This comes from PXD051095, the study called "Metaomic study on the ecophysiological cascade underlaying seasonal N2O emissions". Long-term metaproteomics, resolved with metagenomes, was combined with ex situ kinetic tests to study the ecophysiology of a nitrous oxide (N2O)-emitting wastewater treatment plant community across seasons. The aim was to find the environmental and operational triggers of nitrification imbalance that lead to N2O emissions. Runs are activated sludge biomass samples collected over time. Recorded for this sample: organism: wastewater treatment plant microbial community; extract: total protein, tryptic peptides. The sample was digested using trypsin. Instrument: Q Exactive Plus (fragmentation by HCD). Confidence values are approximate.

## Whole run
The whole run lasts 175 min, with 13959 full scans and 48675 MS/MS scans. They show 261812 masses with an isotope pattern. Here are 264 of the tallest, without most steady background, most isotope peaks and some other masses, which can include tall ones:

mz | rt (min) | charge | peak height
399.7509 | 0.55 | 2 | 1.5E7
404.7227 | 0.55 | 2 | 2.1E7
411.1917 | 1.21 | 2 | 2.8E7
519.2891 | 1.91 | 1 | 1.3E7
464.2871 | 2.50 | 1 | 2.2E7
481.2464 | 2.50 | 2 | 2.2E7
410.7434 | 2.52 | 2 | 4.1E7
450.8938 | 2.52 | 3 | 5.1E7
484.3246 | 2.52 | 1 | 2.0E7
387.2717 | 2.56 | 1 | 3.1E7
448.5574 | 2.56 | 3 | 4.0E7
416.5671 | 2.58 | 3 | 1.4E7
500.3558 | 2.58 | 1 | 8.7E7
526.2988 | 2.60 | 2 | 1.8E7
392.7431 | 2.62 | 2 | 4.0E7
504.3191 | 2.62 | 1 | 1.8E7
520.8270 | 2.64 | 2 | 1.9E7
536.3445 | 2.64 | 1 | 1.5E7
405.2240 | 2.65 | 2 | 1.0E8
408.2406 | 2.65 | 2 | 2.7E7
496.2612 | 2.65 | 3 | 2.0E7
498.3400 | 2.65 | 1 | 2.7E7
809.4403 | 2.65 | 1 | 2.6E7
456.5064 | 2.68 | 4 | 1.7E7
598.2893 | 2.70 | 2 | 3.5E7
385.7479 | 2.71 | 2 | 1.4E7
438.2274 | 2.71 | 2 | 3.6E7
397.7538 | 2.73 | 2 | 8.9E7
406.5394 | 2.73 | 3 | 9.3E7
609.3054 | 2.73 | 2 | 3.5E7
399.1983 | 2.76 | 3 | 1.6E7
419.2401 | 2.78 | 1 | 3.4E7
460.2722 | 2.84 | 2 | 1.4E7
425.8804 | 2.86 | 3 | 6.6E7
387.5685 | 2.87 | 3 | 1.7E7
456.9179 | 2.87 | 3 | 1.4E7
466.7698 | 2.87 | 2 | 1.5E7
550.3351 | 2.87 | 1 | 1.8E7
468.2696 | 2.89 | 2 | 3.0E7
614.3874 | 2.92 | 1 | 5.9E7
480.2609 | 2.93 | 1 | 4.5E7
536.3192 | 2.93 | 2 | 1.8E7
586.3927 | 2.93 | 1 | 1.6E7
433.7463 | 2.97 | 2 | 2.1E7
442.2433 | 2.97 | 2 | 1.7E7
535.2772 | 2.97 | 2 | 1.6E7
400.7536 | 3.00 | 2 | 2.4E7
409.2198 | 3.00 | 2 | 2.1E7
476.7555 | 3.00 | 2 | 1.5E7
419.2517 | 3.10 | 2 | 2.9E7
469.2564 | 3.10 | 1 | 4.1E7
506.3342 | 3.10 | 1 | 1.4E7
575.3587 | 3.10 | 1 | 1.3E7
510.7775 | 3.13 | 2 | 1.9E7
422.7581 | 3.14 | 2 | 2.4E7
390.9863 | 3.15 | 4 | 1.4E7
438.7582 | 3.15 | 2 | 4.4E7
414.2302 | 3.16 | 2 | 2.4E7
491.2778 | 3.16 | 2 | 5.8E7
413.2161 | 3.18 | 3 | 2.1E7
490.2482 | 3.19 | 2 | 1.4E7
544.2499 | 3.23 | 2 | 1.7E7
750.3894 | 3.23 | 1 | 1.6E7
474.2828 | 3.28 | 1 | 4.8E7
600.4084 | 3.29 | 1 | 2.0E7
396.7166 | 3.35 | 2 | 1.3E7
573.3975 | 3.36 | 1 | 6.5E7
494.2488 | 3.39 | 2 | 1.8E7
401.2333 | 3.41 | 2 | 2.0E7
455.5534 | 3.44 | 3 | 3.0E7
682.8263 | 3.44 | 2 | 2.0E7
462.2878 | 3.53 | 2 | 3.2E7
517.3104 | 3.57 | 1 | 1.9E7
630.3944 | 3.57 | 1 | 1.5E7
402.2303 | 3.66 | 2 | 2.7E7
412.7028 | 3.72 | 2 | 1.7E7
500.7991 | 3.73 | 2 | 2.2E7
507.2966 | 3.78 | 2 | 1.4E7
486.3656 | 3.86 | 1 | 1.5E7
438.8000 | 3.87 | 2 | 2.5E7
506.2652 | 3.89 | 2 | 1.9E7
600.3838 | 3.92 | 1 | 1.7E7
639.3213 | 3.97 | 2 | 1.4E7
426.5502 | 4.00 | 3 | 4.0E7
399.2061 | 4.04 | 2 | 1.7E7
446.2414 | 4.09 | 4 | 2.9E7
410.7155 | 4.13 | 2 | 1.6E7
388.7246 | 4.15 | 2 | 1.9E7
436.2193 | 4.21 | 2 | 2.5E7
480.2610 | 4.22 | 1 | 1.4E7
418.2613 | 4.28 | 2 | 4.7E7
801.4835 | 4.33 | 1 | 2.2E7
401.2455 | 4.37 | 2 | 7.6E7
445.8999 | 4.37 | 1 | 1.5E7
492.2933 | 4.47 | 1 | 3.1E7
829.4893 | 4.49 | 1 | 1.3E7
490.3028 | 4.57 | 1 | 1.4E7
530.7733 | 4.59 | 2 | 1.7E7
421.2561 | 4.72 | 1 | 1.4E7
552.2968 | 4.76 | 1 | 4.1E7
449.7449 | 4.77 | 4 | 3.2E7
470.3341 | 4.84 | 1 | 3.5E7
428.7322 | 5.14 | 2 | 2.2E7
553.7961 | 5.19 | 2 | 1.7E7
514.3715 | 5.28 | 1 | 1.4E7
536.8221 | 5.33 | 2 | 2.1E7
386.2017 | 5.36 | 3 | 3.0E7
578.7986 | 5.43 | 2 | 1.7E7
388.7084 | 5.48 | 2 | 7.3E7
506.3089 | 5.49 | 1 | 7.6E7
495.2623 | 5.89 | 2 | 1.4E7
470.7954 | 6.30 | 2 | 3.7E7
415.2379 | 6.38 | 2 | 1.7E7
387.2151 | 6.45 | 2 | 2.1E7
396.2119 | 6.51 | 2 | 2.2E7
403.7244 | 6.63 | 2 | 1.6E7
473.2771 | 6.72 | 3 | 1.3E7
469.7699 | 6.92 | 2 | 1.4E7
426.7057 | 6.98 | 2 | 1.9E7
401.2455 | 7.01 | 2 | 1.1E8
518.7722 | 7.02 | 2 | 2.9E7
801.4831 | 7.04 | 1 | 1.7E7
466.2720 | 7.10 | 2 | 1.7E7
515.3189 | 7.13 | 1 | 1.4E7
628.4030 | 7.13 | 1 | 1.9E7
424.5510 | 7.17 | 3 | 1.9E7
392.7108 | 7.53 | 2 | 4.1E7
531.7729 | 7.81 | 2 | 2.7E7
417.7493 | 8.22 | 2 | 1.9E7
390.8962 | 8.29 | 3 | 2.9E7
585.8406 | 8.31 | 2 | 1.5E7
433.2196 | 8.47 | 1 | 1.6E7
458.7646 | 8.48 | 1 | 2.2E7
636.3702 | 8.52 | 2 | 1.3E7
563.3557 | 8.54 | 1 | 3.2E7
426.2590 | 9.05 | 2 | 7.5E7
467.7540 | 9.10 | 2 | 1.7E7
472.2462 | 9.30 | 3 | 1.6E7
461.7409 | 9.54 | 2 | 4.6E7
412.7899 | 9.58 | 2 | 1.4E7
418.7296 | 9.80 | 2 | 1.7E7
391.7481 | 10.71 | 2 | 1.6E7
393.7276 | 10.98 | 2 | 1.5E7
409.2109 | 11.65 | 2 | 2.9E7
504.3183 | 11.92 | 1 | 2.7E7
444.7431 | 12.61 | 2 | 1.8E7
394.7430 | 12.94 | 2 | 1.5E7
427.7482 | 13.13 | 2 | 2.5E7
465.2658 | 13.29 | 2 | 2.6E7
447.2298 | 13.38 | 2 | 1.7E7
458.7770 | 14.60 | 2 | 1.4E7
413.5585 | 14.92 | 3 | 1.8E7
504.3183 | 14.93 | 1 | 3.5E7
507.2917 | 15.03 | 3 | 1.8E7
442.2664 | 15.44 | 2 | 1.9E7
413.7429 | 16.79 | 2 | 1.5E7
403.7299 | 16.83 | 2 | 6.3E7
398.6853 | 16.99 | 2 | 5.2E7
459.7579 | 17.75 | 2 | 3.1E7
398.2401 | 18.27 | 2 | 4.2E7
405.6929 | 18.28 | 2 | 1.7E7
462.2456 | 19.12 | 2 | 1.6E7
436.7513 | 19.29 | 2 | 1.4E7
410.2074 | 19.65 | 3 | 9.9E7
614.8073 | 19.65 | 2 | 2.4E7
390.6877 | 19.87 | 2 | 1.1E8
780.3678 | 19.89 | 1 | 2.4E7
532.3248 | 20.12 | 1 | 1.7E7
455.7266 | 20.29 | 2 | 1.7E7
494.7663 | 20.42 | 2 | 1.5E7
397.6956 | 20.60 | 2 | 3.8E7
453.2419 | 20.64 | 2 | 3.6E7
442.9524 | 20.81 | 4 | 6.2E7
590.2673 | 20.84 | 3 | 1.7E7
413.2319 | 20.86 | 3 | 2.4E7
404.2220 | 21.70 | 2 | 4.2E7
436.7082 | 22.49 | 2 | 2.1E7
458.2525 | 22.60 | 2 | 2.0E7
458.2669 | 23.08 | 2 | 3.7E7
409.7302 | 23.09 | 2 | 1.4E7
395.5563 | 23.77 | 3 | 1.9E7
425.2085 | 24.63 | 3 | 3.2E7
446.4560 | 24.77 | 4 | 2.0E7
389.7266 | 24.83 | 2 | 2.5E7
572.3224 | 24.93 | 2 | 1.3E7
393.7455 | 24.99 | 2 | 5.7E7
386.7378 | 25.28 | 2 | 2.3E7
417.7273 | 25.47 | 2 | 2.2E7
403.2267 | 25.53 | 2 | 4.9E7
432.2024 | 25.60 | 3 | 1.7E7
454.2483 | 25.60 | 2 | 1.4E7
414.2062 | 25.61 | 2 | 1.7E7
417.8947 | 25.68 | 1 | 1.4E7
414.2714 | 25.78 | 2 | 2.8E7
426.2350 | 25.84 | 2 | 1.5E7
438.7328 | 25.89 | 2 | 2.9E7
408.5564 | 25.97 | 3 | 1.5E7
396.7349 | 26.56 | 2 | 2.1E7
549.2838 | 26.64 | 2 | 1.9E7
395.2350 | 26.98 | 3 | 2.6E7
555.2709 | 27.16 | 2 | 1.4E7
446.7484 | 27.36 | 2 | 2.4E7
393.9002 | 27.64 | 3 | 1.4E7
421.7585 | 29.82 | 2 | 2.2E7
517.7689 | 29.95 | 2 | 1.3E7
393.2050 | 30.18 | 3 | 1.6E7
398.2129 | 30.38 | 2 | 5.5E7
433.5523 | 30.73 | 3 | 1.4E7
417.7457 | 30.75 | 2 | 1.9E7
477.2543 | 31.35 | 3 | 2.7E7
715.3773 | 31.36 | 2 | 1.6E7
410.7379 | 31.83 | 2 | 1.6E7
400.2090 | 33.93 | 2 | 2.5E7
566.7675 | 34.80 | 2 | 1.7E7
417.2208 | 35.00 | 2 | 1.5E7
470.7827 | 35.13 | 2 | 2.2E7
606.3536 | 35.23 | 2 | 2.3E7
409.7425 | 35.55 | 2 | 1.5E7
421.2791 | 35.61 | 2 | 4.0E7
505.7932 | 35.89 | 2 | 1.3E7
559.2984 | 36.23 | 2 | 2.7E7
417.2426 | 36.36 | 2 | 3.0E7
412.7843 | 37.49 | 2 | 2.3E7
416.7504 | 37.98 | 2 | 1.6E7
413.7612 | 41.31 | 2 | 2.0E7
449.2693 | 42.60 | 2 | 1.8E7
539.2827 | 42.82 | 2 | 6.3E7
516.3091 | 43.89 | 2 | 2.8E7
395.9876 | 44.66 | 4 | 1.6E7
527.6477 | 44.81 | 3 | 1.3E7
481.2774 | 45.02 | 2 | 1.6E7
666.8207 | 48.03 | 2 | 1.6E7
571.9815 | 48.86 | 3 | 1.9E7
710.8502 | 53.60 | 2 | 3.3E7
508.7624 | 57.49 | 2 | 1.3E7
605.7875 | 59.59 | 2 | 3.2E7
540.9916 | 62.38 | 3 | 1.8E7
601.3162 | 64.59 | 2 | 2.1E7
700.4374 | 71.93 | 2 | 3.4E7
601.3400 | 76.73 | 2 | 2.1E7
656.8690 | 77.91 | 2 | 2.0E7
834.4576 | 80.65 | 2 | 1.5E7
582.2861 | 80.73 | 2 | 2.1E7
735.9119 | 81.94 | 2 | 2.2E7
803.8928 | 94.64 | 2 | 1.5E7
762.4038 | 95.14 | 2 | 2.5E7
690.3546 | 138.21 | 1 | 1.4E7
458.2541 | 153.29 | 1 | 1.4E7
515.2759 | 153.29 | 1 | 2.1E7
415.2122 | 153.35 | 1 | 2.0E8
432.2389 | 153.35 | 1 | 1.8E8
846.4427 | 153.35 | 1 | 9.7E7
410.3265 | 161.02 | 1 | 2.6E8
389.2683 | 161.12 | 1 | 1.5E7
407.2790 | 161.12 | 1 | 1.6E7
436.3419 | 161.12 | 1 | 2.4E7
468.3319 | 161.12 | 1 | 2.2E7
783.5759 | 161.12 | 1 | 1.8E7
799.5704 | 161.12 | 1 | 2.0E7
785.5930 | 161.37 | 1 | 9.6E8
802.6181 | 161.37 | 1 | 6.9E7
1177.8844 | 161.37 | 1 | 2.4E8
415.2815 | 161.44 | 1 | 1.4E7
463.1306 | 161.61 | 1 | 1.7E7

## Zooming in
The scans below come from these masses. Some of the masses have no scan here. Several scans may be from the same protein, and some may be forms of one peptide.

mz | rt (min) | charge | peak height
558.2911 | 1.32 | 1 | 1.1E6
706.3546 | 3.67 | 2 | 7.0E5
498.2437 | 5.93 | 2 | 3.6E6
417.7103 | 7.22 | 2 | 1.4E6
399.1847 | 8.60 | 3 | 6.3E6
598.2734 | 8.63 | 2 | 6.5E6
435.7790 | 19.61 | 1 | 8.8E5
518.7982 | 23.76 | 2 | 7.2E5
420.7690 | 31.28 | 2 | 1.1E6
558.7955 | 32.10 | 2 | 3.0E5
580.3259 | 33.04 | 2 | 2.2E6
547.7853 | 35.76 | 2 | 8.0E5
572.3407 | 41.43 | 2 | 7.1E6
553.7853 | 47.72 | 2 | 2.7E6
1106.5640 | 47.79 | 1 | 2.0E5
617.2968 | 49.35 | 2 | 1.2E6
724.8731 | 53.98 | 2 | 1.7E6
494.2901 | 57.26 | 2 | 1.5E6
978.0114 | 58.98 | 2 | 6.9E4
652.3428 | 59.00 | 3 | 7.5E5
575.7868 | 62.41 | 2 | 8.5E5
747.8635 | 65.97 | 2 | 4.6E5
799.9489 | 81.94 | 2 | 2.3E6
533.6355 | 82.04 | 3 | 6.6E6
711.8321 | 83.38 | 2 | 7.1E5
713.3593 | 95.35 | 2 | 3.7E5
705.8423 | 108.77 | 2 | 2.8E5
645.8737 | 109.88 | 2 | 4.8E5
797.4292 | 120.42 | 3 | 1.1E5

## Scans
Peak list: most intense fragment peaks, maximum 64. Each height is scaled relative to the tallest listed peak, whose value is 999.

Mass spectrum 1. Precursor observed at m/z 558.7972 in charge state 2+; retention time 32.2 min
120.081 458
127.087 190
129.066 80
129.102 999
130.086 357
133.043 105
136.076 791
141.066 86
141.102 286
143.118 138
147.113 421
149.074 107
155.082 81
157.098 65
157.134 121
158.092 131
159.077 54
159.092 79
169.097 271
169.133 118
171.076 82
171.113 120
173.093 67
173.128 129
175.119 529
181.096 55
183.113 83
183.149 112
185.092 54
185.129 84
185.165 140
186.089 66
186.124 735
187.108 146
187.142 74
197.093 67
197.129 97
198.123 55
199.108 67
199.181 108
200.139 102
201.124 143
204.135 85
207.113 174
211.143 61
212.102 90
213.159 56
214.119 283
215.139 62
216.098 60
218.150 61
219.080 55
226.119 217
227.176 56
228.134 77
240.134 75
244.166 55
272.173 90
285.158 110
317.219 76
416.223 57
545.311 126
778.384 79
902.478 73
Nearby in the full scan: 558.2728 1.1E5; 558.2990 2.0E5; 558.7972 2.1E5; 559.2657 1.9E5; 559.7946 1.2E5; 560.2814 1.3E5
Identified fragments:
* 147.113 = y1
* 317.219 = y3
* 545.311 = y5
* 416.223 = y9++
* 902.478 = y10
* 214.119 = b2
* 285.158 = b3
* 129.102 = y1-H2O
* 130.086 = y1-NH3
* 197.093 = b2-NH3
* 186.124 = a2
* 216.098 = int GAS
Best hit: NVAAGASPMGLK selected as M+1 (prob. 55%) or anything else (prob. 45%)

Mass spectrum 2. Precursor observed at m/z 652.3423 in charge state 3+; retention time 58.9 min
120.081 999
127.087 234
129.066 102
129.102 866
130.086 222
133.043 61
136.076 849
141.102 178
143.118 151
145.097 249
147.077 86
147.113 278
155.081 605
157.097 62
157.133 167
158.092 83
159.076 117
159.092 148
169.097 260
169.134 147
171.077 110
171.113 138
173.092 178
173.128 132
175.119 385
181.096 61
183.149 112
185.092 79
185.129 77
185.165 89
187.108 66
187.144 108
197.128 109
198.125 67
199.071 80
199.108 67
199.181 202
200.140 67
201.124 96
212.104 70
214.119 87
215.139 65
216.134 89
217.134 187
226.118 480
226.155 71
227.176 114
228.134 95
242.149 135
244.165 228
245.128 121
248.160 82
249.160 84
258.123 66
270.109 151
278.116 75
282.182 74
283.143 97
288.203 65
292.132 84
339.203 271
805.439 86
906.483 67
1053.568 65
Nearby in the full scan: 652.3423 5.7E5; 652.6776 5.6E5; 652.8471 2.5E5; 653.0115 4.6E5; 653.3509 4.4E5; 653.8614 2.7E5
Identified fragments:
* 147.113 = y1
* 244.165 = y2
* 805.439 = y8
* 906.483 = y9
* 173.092 = b2
* 129.102 = y1-H2O
* 130.086 = y1-NH3
* 226.155 = y2-H2O
* 155.081 = b2-H2O
* 270.109 = b3-H2O
* 145.097 = a2
* 339.203 = int PQL
* 120.081 = imm. F
* 136.076 = imm. Y
Best hit: ATDPQLLYFTSGTTSKPK (prob. 90%)

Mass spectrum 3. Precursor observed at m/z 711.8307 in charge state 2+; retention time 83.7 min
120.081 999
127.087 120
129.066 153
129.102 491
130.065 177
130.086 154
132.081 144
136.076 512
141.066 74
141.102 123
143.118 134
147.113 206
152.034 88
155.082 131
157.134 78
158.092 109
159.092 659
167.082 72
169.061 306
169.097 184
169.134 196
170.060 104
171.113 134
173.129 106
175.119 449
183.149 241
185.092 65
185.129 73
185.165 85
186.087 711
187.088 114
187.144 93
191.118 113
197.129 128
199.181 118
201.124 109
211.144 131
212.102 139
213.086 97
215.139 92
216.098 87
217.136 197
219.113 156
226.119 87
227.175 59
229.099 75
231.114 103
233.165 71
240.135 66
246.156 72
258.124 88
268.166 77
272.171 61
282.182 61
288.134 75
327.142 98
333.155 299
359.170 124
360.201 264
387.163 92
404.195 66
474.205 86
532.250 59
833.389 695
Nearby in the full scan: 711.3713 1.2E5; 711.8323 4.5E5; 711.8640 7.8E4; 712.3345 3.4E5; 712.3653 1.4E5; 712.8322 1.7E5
Identified fragments:
* 175.119 = y1
* 246.156 = y2
* 360.201 = y3
* 532.250 = y5
* 833.389 = y8
* 186.087 = b2
* 333.155 = b3
* 404.195 = b4
* 169.061 = b2-NH3
* 387.163 = b4-NH3
* 158.092 = a2
* 127.087 = int PG-CO
* 155.082 = int PG
* 191.118 = int FA-CO
* 219.113 = int FA
* 258.124 = int AW
* 359.170 = int PGFG
* 120.081 = imm. F
* 159.092 = imm. W
Best hit: GQFAWPGFGDNAR (prob. 99%)

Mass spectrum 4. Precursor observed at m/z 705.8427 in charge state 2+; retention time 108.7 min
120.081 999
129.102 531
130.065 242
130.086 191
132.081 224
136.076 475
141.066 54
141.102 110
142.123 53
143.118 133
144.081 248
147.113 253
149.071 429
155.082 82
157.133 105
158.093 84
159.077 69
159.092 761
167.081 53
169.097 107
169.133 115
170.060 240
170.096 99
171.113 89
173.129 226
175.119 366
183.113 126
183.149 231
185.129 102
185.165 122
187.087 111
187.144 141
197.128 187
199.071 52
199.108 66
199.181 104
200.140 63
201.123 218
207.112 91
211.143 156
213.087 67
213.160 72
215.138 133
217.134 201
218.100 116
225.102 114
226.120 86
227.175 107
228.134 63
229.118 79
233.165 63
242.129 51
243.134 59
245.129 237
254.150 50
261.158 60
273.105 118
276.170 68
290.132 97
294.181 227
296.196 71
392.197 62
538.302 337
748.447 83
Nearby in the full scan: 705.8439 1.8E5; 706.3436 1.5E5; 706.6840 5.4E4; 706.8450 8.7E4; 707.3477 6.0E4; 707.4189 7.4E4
Identified fragments:
* 147.113 = y1
* 294.181 = y2
* 538.302 = y4
* 748.447 = y6
* 129.102 = y1-H2O
* 130.086 = y1-NH3
* 276.170 = y2-H2O
* 290.132 = a2
* 392.197 = int PFF
* 120.081 = imm. F
* 159.092 = imm. W
Best hit: WMDTEPLPFFK (prob. 90%)

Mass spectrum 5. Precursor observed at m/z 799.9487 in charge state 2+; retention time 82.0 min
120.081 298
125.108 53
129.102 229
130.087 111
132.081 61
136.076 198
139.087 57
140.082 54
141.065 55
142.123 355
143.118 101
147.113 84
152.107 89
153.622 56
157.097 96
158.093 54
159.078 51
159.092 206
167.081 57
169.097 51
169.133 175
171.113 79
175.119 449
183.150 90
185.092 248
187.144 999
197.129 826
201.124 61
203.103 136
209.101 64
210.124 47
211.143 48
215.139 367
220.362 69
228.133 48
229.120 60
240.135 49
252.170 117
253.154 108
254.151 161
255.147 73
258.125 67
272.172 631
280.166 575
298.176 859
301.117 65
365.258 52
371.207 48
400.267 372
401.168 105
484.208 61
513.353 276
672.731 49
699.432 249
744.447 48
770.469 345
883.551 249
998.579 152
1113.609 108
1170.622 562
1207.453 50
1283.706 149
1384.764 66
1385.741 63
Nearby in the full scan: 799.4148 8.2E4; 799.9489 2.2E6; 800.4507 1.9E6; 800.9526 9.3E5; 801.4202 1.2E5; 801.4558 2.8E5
Identified fragments:
* 175.119 = y1
* 272.172 = y2
* 400.267 = y3
* 513.353 = y4
* 699.432 = y5
* 770.469 = y6
* 883.551 = y7
* 998.579 = y8
* 1113.609 = y9
* 1170.622 = y10
* 1283.706 = y11
* 1384.764 = y12
* 215.139 = b2
* 158.093 = y1-NH3
* 255.147 = y2-NH3
* 197.129 = b2-H2O
* 298.176 = b3-H2O
* 187.144 = a2
* 143.118 = int IG-CO
* 171.113 = int IG
* 185.092 = int TT-H2O
* 201.124 = int DI-CO
* 203.103 = int TT
* 229.120 = int DI
* 258.125 = int AW
* 371.207 = int IAW
* 401.168 = int IGDD
* 159.092 = imm. W
Best hit: ITTIGDDIAWIKPR (prob. 99%)

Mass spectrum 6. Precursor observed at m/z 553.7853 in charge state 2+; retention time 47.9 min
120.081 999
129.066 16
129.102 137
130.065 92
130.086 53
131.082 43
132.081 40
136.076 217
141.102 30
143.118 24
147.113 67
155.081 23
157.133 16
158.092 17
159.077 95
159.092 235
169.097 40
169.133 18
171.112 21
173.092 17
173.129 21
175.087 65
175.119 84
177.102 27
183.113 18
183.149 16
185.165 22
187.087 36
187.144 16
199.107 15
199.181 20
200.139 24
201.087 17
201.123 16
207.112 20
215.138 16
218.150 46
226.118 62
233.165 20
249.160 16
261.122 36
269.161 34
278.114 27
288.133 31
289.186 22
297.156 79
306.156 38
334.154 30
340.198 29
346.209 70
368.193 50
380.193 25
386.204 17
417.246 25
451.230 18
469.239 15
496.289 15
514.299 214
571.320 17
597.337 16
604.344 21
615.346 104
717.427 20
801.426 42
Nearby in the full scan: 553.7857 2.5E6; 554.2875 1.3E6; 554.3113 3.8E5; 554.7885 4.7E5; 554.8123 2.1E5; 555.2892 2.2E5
Identified fragments:
* 147.113 = y1
* 218.150 = y2
* 289.186 = y3
* 346.209 = y4
* 417.246 = y5
* 514.299 = y6
* 615.346 = y7
* 801.426 = y8
* 159.077 = b2
* 129.102 = y1-H2O
* 130.086 = y1-NH3
* 200.139 = y2-H2O
* 201.123 = y2-NH3
* 597.337 = y7-H2O
* 288.133 = b3-H2O
* 131.082 = a2
* 129.066 = int AG
* 141.102 = int PA-CO
* 169.097 = int PA
* 171.112 = int TP-CO
* 199.107 = int TP
* 226.118 = int PAG
* 297.156 = int PAGA
* 334.154 = int FW
* 368.193 = int PAGAA
* 120.081 = imm. F
* 159.092 = imm. W
Best hit: TGFWTPAGAAK (prob. 99%)

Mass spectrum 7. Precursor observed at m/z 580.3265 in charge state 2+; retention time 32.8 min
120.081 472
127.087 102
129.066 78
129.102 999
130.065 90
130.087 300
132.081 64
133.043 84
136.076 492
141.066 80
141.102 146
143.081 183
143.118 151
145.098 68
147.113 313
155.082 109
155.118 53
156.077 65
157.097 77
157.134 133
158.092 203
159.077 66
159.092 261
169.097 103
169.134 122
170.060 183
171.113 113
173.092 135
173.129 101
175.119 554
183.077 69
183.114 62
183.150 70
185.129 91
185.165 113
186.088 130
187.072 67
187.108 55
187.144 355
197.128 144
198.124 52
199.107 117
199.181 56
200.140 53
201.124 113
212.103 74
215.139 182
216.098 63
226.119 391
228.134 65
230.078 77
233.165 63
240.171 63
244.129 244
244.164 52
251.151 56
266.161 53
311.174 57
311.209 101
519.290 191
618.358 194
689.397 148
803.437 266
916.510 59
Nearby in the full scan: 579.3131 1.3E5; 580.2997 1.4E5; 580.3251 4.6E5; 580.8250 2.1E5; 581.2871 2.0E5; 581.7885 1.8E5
Identified fragments:
* 175.119 = y1
* 519.290 = y5
* 618.358 = y6
* 689.397 = y7
* 803.437 = y8
* 143.081 = b2
* 244.129 = b3
* 158.092 = y1-NH3
* 226.119 = b3-H2O
Best hit: AATLNAVTAATR (prob. 99%)

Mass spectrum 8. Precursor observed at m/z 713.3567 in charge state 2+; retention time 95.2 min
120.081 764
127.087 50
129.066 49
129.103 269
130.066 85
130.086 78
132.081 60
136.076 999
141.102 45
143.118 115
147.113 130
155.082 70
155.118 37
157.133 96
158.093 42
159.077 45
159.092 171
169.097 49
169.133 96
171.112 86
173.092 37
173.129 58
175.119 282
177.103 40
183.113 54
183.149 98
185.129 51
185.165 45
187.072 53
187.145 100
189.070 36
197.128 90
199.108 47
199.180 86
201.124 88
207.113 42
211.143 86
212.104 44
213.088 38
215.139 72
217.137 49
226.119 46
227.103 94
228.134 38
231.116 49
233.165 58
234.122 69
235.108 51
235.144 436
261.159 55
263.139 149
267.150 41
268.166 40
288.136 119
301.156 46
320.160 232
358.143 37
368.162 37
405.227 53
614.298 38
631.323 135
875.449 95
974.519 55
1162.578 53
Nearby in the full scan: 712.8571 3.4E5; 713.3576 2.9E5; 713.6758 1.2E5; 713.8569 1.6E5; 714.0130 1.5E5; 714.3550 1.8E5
Identified fragments:
* 175.119 = y1
* 405.227 = y3
* 631.323 = y5
* 875.449 = y7
* 974.519 = y8
* 1162.578 = y10
* 263.139 = b2
* 320.160 = b3
* 158.093 = y1-NH3
* 614.298 = y5-NH3
* 235.144 = a2
* 288.136 = int VGM
* 358.143 = int PEM
* 136.076 = imm. Y
Best hit: YVGMVMIPEMVR selected as M+1 (prob. 90%)

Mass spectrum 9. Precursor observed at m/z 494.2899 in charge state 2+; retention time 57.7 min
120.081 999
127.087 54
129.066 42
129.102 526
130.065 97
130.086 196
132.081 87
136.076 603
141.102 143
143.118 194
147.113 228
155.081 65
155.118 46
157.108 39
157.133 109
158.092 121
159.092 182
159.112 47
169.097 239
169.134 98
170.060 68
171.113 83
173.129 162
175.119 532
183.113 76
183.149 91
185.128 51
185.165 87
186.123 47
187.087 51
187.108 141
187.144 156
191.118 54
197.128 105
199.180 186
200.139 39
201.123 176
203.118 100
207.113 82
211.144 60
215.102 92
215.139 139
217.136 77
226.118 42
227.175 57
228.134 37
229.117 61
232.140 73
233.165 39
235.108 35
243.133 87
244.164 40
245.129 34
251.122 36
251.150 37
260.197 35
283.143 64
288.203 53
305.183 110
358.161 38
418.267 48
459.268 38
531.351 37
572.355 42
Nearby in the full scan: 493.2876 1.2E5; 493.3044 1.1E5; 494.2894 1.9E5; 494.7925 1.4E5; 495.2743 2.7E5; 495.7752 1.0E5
Identified fragments:
* 147.113 = y1
* 305.183 = y3
* 418.267 = y4
* 531.351 = y5
* 215.102 = b2
* 129.102 = y1-H2O
* 130.086 = y1-NH3
* 201.123 = y4-NH3++
* 187.108 = a2
Best hit: VDIELIGTK (prob. 90%)

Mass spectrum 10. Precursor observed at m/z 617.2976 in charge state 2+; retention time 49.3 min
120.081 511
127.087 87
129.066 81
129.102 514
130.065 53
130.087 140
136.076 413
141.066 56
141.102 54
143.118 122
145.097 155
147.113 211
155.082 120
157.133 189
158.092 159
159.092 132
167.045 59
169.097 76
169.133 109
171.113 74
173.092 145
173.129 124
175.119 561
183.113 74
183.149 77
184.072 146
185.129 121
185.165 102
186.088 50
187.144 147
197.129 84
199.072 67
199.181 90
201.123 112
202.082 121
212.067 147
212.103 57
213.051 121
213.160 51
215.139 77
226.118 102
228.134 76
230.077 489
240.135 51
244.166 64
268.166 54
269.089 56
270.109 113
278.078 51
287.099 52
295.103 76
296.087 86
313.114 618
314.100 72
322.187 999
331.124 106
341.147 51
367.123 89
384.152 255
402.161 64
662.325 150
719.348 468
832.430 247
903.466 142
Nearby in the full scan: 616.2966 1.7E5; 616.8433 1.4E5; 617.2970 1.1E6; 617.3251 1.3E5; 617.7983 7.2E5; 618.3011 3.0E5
Identified fragments:
* 175.119 = y1
* 322.187 = y2
* 662.325 = y5
* 719.348 = y6
* 832.430 = y7
* 903.466 = y8
* 230.077 = b2
* 331.124 = b3
* 402.161 = b4
* 158.092 = y1-NH3
* 212.067 = b2-H2O
* 213.051 = b2-NH3
* 313.114 = b3-H2O
* 314.100 = b3-NH3
* 384.152 = b4-H2O
* 202.082 = a2
* 127.087 = int GP-CO
* 143.118 = int IG-CO
* 145.097 = int TA-CO
* 155.082 = int GP
* 157.133 = int AI-CO
* 171.113 = int IG
* 173.092 = int TA
* 185.129 = int AI
* 226.118 = int PQ
* 268.166 = int IGP
* 341.147 = int PQD
* 120.081 = imm. F
Best hit: NDTAIGPQDFR (prob. 99%)

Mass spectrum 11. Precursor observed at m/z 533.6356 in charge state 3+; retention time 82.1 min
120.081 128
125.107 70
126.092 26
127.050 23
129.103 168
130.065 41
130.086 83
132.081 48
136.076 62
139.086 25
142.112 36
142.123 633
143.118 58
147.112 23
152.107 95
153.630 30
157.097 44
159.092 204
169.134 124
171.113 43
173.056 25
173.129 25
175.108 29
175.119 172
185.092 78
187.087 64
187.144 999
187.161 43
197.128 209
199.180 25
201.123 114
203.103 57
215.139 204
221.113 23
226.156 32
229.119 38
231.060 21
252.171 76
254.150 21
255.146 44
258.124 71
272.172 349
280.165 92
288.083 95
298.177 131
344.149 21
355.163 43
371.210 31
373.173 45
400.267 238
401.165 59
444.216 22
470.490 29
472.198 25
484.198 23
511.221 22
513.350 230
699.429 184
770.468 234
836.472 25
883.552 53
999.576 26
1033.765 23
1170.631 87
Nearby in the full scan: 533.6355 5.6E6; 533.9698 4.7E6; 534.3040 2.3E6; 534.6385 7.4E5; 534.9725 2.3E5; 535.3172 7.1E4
Same neutral mass as scan 5, in a different charge state and at about the same time. The peaks in common include that scan's y1, y2, y3, y4, y5, y6, y7 and y10.
Identified fragments:
* 175.119 = y1
* 272.172 = y2
* 400.267 = y3
* 513.350 = y4
* 699.429 = y5
* 770.468 = y6
* 883.552 = y7
* 1170.631 = y10
* 215.139 = b2
* 255.146 = y2-NH3
* 197.128 = b2-H2O
* 298.177 = b3-H2O
* 187.144 = a2
* 143.118 = int IG-CO
* 171.113 = int IG
* 173.056 = int GD
* 175.108 = int TT-CO
* 185.092 = int TT-H2O
* 201.123 = int DI-CO
* 203.103 = int TT
* 226.156 = int KP
* 229.119 = int DI
* 231.060 = int DD
* 258.124 = int AW
* 288.083 = int GDD
* 371.210 = int IAW
* 401.165 = int IGDD
* 159.092 = imm. W
Best hit: ITTIGDDIAWIKPR (prob. 99%)

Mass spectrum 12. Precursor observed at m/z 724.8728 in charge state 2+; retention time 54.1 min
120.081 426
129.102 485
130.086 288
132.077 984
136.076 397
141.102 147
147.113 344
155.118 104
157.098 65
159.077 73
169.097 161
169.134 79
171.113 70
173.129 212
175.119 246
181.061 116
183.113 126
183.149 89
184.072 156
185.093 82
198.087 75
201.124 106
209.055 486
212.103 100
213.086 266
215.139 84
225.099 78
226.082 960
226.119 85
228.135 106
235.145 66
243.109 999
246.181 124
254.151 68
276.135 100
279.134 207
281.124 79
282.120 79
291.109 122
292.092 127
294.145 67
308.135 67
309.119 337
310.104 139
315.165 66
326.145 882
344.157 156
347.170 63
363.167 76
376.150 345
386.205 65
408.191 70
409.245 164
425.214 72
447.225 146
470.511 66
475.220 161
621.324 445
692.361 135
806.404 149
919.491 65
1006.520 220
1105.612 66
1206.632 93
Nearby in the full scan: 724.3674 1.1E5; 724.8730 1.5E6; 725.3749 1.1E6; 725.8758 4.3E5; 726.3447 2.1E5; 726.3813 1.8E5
Identified fragments:
* 147.113 = y1
* 246.181 = y2
* 409.245 = y3
* 621.324 = y5
* 692.361 = y6
* 806.404 = y7
* 919.491 = y8
* 1006.520 = y9
* 1206.632 = y11
* 243.109 = b2
* 344.157 = b3
* 129.102 = y1-H2O
* 130.086 = y1-NH3
* 225.099 = b2-H2O
* 226.082 = b2-NH3
* 326.145 = b3-H2O
* 425.214 = b4-H2O
* 141.102 = int AP-CO
* 169.097 = int AP
* 173.129 = int TV-CO
* 183.113 = int TV-H2O
* 185.093 = int PD-CO
* 201.124 = int TV
* 213.086 = int PD
* 228.135 = int IN
* 315.165 = int SIN
* 376.150 = int PDY
* 386.205 = int SINA
* 475.220 = int PDYV
* 136.076 = imm. Y
Best hit: NQTVSINAPDYVK (prob. 99%)

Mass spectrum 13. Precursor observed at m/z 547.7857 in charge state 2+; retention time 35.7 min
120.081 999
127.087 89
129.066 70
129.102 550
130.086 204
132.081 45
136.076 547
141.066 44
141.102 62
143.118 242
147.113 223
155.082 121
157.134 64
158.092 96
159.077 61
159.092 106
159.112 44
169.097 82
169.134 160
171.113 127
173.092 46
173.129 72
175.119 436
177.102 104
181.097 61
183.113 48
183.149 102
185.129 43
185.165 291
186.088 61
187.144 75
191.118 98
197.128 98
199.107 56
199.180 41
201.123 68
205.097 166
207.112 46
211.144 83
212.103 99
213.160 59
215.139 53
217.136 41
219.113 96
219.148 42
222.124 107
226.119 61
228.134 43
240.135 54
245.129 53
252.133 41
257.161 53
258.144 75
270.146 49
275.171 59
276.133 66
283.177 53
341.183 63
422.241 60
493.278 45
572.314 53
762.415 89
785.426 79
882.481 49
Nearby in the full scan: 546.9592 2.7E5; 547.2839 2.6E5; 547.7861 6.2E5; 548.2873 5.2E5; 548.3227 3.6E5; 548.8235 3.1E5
Identified fragments:
* 147.113 = y1
* 275.171 = y2
* 422.241 = y3
* 493.278 = y4
* 762.415 = y7
* 205.097 = b2
* 129.102 = y1-H2O
* 130.086 = y1-NH3
* 257.161 = y2-H2O
* 258.144 = y2-NH3
* 177.102 = a2
* 252.133 = int PTA-H2O
* 270.146 = int PTA
* 341.183 = int PTAA
* 120.081 = imm. F
Best hit: FGQPTAAFQK (prob. 95%)

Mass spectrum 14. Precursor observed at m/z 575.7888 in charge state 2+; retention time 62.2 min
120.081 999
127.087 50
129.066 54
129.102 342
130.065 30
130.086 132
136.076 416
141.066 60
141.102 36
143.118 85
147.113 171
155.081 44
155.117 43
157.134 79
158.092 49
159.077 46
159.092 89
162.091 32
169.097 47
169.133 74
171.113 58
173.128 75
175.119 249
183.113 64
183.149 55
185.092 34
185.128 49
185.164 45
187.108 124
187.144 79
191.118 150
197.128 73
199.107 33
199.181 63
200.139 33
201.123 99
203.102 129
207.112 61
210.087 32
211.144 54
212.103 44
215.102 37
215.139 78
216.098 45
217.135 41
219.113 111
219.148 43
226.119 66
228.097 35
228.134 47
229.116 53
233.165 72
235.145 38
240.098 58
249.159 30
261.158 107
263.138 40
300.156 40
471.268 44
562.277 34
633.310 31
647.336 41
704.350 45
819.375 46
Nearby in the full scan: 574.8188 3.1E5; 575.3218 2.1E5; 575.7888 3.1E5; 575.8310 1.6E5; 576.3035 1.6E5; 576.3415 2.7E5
Identified fragments:
* 175.119 = y1
* 562.277 = y5
* 633.310 = y6
* 704.350 = y7
* 819.375 = y8
* 219.113 = b2
* 158.092 = y1-NH3
* 191.118 = a2
* 300.156 = int AID
* 120.081 = imm. F
Best hit: FAIDAAMNAAR (prob. 99%)

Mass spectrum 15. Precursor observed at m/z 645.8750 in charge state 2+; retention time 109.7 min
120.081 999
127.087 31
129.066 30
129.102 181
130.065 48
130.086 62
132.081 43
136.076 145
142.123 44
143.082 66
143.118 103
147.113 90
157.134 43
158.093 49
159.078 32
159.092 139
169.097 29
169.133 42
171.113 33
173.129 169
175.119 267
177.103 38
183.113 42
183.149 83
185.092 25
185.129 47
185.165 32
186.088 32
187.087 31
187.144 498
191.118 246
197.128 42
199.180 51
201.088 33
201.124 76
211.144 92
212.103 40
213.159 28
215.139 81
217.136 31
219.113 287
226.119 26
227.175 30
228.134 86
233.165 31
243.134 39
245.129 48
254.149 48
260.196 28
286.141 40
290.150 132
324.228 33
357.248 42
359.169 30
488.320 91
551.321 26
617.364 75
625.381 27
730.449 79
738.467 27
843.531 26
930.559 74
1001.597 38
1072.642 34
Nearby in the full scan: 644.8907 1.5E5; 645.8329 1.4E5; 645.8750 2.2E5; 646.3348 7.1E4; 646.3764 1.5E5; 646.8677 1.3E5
Identified fragments:
* 175.119 = y1
* 488.320 = y4
* 617.364 = y5
* 730.449 = y6
* 843.531 = y7
* 930.559 = y8
* 1001.597 = y9
* 1072.642 = y10
* 219.113 = b2
* 290.150 = b3
* 158.093 = y1-NH3
* 191.118 = a2
* 143.082 = int AA
* 159.078 = int AS
* 173.129 = int SI-CO
* 183.113 = int SI-H2O
* 185.165 = int LV-CO
* 187.144 = int TL-CO
* 197.128 = int TL-H2O
* 199.180 = int IL-CO
* 201.124 = int SI
* 213.159 = int LV
* 215.139 = int TL
* 227.175 = int IL
* 243.134 = int LE
* 120.081 = imm. F
Best hit: FAAASILETLVR (prob. 99%)

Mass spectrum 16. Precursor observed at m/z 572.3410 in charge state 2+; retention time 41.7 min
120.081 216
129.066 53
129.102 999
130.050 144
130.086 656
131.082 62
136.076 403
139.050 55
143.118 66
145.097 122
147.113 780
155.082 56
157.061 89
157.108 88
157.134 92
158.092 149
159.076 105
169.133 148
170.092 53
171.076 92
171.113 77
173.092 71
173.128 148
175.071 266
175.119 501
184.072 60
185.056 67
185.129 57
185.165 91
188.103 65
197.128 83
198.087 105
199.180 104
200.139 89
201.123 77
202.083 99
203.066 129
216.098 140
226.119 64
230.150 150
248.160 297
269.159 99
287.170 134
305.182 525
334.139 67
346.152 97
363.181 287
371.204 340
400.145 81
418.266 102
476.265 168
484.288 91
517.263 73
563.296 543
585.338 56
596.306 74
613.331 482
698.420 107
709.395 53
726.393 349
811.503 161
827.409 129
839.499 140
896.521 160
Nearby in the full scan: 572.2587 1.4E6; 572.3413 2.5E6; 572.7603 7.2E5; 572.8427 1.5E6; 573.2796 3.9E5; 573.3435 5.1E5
Against scan 9, this peptide measures about 156.10 Da heavier. Recurring here: scan 9's y1, y3 and y4. Moved by the same mass: that scan's b2 to 371.204 (b3 here).
Identified fragments:
* 147.113 = y1
* 248.160 = y2
* 305.182 = y3
* 418.266 = y4
* 371.204 = b3
* 484.288 = b4
* 613.331 = b5
* 839.499 = b7
* 896.521 = b8
* 129.102 = y1-H2O
* 130.086 = y1-NH3
* 230.150 = y2-H2O
* 287.170 = y3-H2O
* 596.306 = b5-NH3
* 709.395 = b6-NH3
* 585.338 = a5
* 811.503 = a7
Best hit: RVDIELIGTK (prob. 99%)

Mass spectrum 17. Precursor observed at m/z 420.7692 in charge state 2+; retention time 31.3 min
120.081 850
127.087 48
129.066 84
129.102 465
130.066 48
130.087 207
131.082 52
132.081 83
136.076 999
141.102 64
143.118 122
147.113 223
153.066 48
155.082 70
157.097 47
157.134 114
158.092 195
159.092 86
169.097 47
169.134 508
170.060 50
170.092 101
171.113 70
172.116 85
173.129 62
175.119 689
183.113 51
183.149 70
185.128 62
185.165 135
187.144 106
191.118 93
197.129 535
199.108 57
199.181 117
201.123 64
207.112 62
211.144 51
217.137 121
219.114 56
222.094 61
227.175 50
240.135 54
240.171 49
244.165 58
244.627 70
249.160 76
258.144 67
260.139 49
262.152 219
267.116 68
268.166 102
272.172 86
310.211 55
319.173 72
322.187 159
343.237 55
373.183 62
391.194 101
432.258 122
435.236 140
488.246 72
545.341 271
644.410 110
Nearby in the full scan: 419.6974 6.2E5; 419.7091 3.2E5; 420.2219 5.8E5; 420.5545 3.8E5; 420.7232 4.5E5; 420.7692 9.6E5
Identified fragments:
* 175.119 = y1
* 262.152 = y2
* 319.173 = y3
* 432.258 = y4
* 545.341 = y5
* 644.410 = y6
* 197.129 = b2
* 158.092 = y1-NH3
* 169.134 = a2
* 240.135 = int LGS-H2O
* 258.144 = int LGS
* 310.211 = int PVI
Best hit: VPVILGSR (prob. 98%)

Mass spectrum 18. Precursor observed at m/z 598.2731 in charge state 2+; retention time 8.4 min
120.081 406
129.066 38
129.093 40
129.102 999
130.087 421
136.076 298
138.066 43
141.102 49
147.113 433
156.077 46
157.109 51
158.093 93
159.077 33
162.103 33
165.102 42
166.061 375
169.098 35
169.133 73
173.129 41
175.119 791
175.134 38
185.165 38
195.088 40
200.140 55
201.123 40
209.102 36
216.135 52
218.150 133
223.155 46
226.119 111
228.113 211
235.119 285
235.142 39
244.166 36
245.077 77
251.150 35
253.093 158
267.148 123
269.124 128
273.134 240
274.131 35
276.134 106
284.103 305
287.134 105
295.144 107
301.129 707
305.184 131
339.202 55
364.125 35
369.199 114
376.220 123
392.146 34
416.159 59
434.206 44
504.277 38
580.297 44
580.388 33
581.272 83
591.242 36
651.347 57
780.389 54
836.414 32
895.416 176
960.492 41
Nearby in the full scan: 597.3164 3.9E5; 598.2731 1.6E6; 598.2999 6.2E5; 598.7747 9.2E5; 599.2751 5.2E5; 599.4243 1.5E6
Identified fragments:
* 147.113 = y1
* 218.150 = y2
* 305.184 = y3
* 376.220 = y4
* 504.277 = y5
* 651.347 = y6
* 780.389 = y7
* 895.416 = y8
* 301.129 = b2
* 416.159 = b3
* 129.102 = y1-H2O
* 130.087 = y1-NH3
* 200.140 = y2-H2O
* 201.123 = y2-NH3
* 273.134 = a2
* 269.124 = int QAS-H2O
* 287.134 = int QAS
* 392.146 = int DEF
* 434.206 = int FQAS
* 120.081 = imm. F
* 136.076 = imm. Y
Best hit: YHDEFQASAK (prob. 99%)

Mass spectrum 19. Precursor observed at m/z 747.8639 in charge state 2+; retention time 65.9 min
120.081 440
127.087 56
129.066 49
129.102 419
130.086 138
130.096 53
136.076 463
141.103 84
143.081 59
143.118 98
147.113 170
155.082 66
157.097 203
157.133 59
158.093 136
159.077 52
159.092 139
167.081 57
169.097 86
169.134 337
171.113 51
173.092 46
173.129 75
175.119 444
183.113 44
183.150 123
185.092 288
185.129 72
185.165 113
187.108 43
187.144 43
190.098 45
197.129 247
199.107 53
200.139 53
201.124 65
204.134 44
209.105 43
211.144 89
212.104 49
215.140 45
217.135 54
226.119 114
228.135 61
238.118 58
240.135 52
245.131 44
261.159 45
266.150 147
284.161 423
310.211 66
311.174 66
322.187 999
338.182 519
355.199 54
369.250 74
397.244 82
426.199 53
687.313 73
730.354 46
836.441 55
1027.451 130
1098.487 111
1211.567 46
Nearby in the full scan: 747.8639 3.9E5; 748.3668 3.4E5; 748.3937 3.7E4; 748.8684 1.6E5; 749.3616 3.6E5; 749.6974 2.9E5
Identified fragments:
* 175.119 = y1
* 338.182 = y2
* 687.313 = y5
* 1027.451 = y8
* 1098.487 = y9
* 1211.567 = y10
* 185.092 = b2
* 284.161 = b3
* 397.244 = b4
* 158.093 = y1-NH3
* 167.081 = b2-H2O
* 266.150 = b3-H2O
* 157.097 = a2
* 369.250 = a4
* 141.103 = int AP-CO
* 157.133 = int IA-CO
* 169.097 = int AP
* 169.134 = int PV-CO
* 185.129 = int IA
* 197.129 = int PV
* 226.119 = int PQ
* 310.211 = int PVI
* 120.081 = imm. F
* 136.076 = imm. Y
Best hit: SPVIAPQDSFDYR (prob. 99%)

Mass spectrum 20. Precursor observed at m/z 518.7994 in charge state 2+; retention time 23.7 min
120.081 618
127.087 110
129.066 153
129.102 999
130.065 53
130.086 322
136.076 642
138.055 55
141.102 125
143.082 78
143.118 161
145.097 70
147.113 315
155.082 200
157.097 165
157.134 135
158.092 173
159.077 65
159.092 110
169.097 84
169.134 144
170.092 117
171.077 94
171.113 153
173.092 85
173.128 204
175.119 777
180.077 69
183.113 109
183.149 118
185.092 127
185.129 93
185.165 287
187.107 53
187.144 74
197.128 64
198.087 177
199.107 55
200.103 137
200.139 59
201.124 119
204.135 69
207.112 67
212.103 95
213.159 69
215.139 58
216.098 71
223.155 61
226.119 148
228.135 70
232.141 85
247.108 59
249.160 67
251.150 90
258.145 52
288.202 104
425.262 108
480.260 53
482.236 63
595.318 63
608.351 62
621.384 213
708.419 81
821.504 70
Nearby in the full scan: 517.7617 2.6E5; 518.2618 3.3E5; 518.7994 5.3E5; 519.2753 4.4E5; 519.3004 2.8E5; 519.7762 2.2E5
Identified fragments:
* 175.119 = y1
* 288.202 = y2
* 425.262 = y3
* 621.384 = y5
* 708.419 = y6
* 821.504 = y7
* 216.098 = b2
* 158.092 = y1-NH3
* 198.087 = b2-H2O
Best hit: QSLSPVHLR (prob. 90%)

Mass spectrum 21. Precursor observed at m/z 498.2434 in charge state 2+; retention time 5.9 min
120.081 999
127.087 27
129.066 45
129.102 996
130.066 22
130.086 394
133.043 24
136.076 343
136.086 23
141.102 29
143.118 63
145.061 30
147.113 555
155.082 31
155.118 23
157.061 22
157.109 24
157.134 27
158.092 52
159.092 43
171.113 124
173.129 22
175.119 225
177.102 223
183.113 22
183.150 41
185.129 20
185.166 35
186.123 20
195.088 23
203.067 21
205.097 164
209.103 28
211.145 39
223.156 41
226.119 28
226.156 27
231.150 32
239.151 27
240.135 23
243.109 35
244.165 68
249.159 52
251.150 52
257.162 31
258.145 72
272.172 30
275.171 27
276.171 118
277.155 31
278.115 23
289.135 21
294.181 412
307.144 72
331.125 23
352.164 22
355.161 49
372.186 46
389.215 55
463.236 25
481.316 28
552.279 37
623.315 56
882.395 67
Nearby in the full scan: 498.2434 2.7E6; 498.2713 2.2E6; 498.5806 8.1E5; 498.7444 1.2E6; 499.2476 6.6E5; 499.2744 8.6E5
Identified fragments:
* 147.113 = y1
* 275.171 = y2
* 389.215 = y3
* 552.279 = y4
* 623.315 = y5
* 882.395 = y8
* 171.113 = b2
* 258.145 = b3
* 129.102 = y1-H2O
* 130.086 = y1-NH3
* 257.162 = y2-H2O
* 372.186 = y3-NH3
* 240.135 = b3-H2O
* 355.161 = b4-H2O
* 143.118 = a2
* 331.125 = int GSDA
* 136.076 = imm. Y
Best hit: IGSDAYNQK (prob. 99%)

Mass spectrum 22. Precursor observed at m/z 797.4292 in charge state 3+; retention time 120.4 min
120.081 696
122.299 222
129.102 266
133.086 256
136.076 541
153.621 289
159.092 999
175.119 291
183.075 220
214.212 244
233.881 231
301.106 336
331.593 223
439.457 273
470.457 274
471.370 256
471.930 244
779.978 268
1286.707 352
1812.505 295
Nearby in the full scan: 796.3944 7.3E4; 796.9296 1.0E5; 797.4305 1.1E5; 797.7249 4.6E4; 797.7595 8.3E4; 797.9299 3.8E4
Identified fragments: nothing assigned
Best hit: unassigned

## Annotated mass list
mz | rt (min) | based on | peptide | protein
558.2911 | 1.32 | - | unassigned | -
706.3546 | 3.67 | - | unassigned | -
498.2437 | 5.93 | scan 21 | IGSDAYNQK | OmpA family protein (A0ABX1U007)
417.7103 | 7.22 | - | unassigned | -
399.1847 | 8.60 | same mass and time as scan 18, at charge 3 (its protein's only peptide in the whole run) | YHDEFQASAK | Cytochrome C554 (A0A0F7KC72) (rests on one peptide)
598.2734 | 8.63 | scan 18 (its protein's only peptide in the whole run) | YHDEFQASAK | Cytochrome C554 (A0A0F7KC72) (rests on one peptide)
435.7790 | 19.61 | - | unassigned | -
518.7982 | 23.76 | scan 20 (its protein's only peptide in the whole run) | QSLSPVHLR | pgi (rests on one peptide)
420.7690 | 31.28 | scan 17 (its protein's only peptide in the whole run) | VPVILGSR | fbp (rests on one peptide)
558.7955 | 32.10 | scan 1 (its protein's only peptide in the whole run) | NVAAGASPMGLK selected as M+1 (uncertain) | groEL, if the peptide is right (rests on one peptide)
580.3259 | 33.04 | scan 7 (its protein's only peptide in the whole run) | AATLNAVTAATR | Electron transfer flavoprotein subunit alpha/FixB family protein (A0ABX1U062) (rests on one peptide)
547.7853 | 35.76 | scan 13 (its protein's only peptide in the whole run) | FGQPTAAFQK | a variant or close relative of Crotonyl-CoA carboxylase/reductase, ethylmalonyl-CoA producing (A0A5S4ENR5) (rests on one peptide)
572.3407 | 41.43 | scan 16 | RVDIELIGTK | OmpA family protein (A0ABX1U007)
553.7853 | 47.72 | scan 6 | TGFWTPAGAAK | OmpA family protein (A0ABX1U007)
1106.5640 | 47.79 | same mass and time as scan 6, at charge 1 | TGFWTPAGAAK | OmpA family protein (A0ABX1U007)
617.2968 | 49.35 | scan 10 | NDTAIGPQDFR | Putative Nitrate reductase, gamma subunit (D8PI81)
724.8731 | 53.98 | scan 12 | NQTVSINAPDYVK | pckG
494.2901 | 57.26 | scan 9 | VDIELIGTK | OmpA family protein (A0ABX1U007)
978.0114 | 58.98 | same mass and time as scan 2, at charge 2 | ATDPQLLYFTSGTTSKPK | Acetyl-coenzyme A synthetase (A0A5S4ERJ8)
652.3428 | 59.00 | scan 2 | ATDPQLLYFTSGTTSKPK | Acetyl-coenzyme A synthetase (A0A5S4ERJ8)
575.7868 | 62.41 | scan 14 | FAIDAAMNAAR | Pyruvate:ferredoxin oxidoreductase, beta subunit (A0A5S4ENT4)
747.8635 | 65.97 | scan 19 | SPVIAPQDSFDYR | Urea carboxylase-related ABC transporter, periplasmic substrate-binding protein (A0A5S4EQE2)
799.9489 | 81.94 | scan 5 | ITTIGDDIAWIKPR | pckG
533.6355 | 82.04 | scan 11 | ITTIGDDIAWIKPR | pckG
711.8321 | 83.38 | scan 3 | GQFAWPGFGDNAR | pckG
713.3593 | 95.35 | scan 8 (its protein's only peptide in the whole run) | YVGMVMIPEMVR selected as M+1 | Cytochrome P450 (A0A1H5XYX0) (rests on one peptide)
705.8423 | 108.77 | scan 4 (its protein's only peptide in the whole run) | WMDTEPLPFFK | Cytochrome P450 (A0A1H5XYX0) (rests on one peptide)
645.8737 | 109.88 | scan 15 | FAAASILETLVR | Acetyl-coenzyme A synthetase (A0A5S4ERJ8)
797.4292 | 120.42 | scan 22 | unassigned | -

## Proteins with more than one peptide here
- Scans 2 and 15: 2 peptides of Acetyl-coenzyme A synthetase (ACCUM_2200, A0A5S4ERJ8, Candidatus Accumulibacter). These scans cover residues 218-235 and 297-308 of its 587 residues.
- Scans 3, 5, 11 and 12: 3 peptides of Phosphoenolpyruvate carboxykinase [GTP] (pckG, A0A5S4ER61, Candidatus Accumulibacter). These scans cover residues 2-14, 290-303 and 512-524 of its 612 residues.
- Scans 4 and 8: 2 peptides of Cytochrome P450 (SAMN05216334_1341, A0A1H5XYX0, Nitrosomonas ureae). These scans cover residues 24-34 and 381-392 of its 424 residues.
- Scans 6, 9, 16 and 21: 4 peptides of OmpA family protein (E4Q23_13225, A0ABX1U007, Candidatus Accumulibacter). These scans cover residues 57-67, 148-156 and 213-222 of its 222 residues.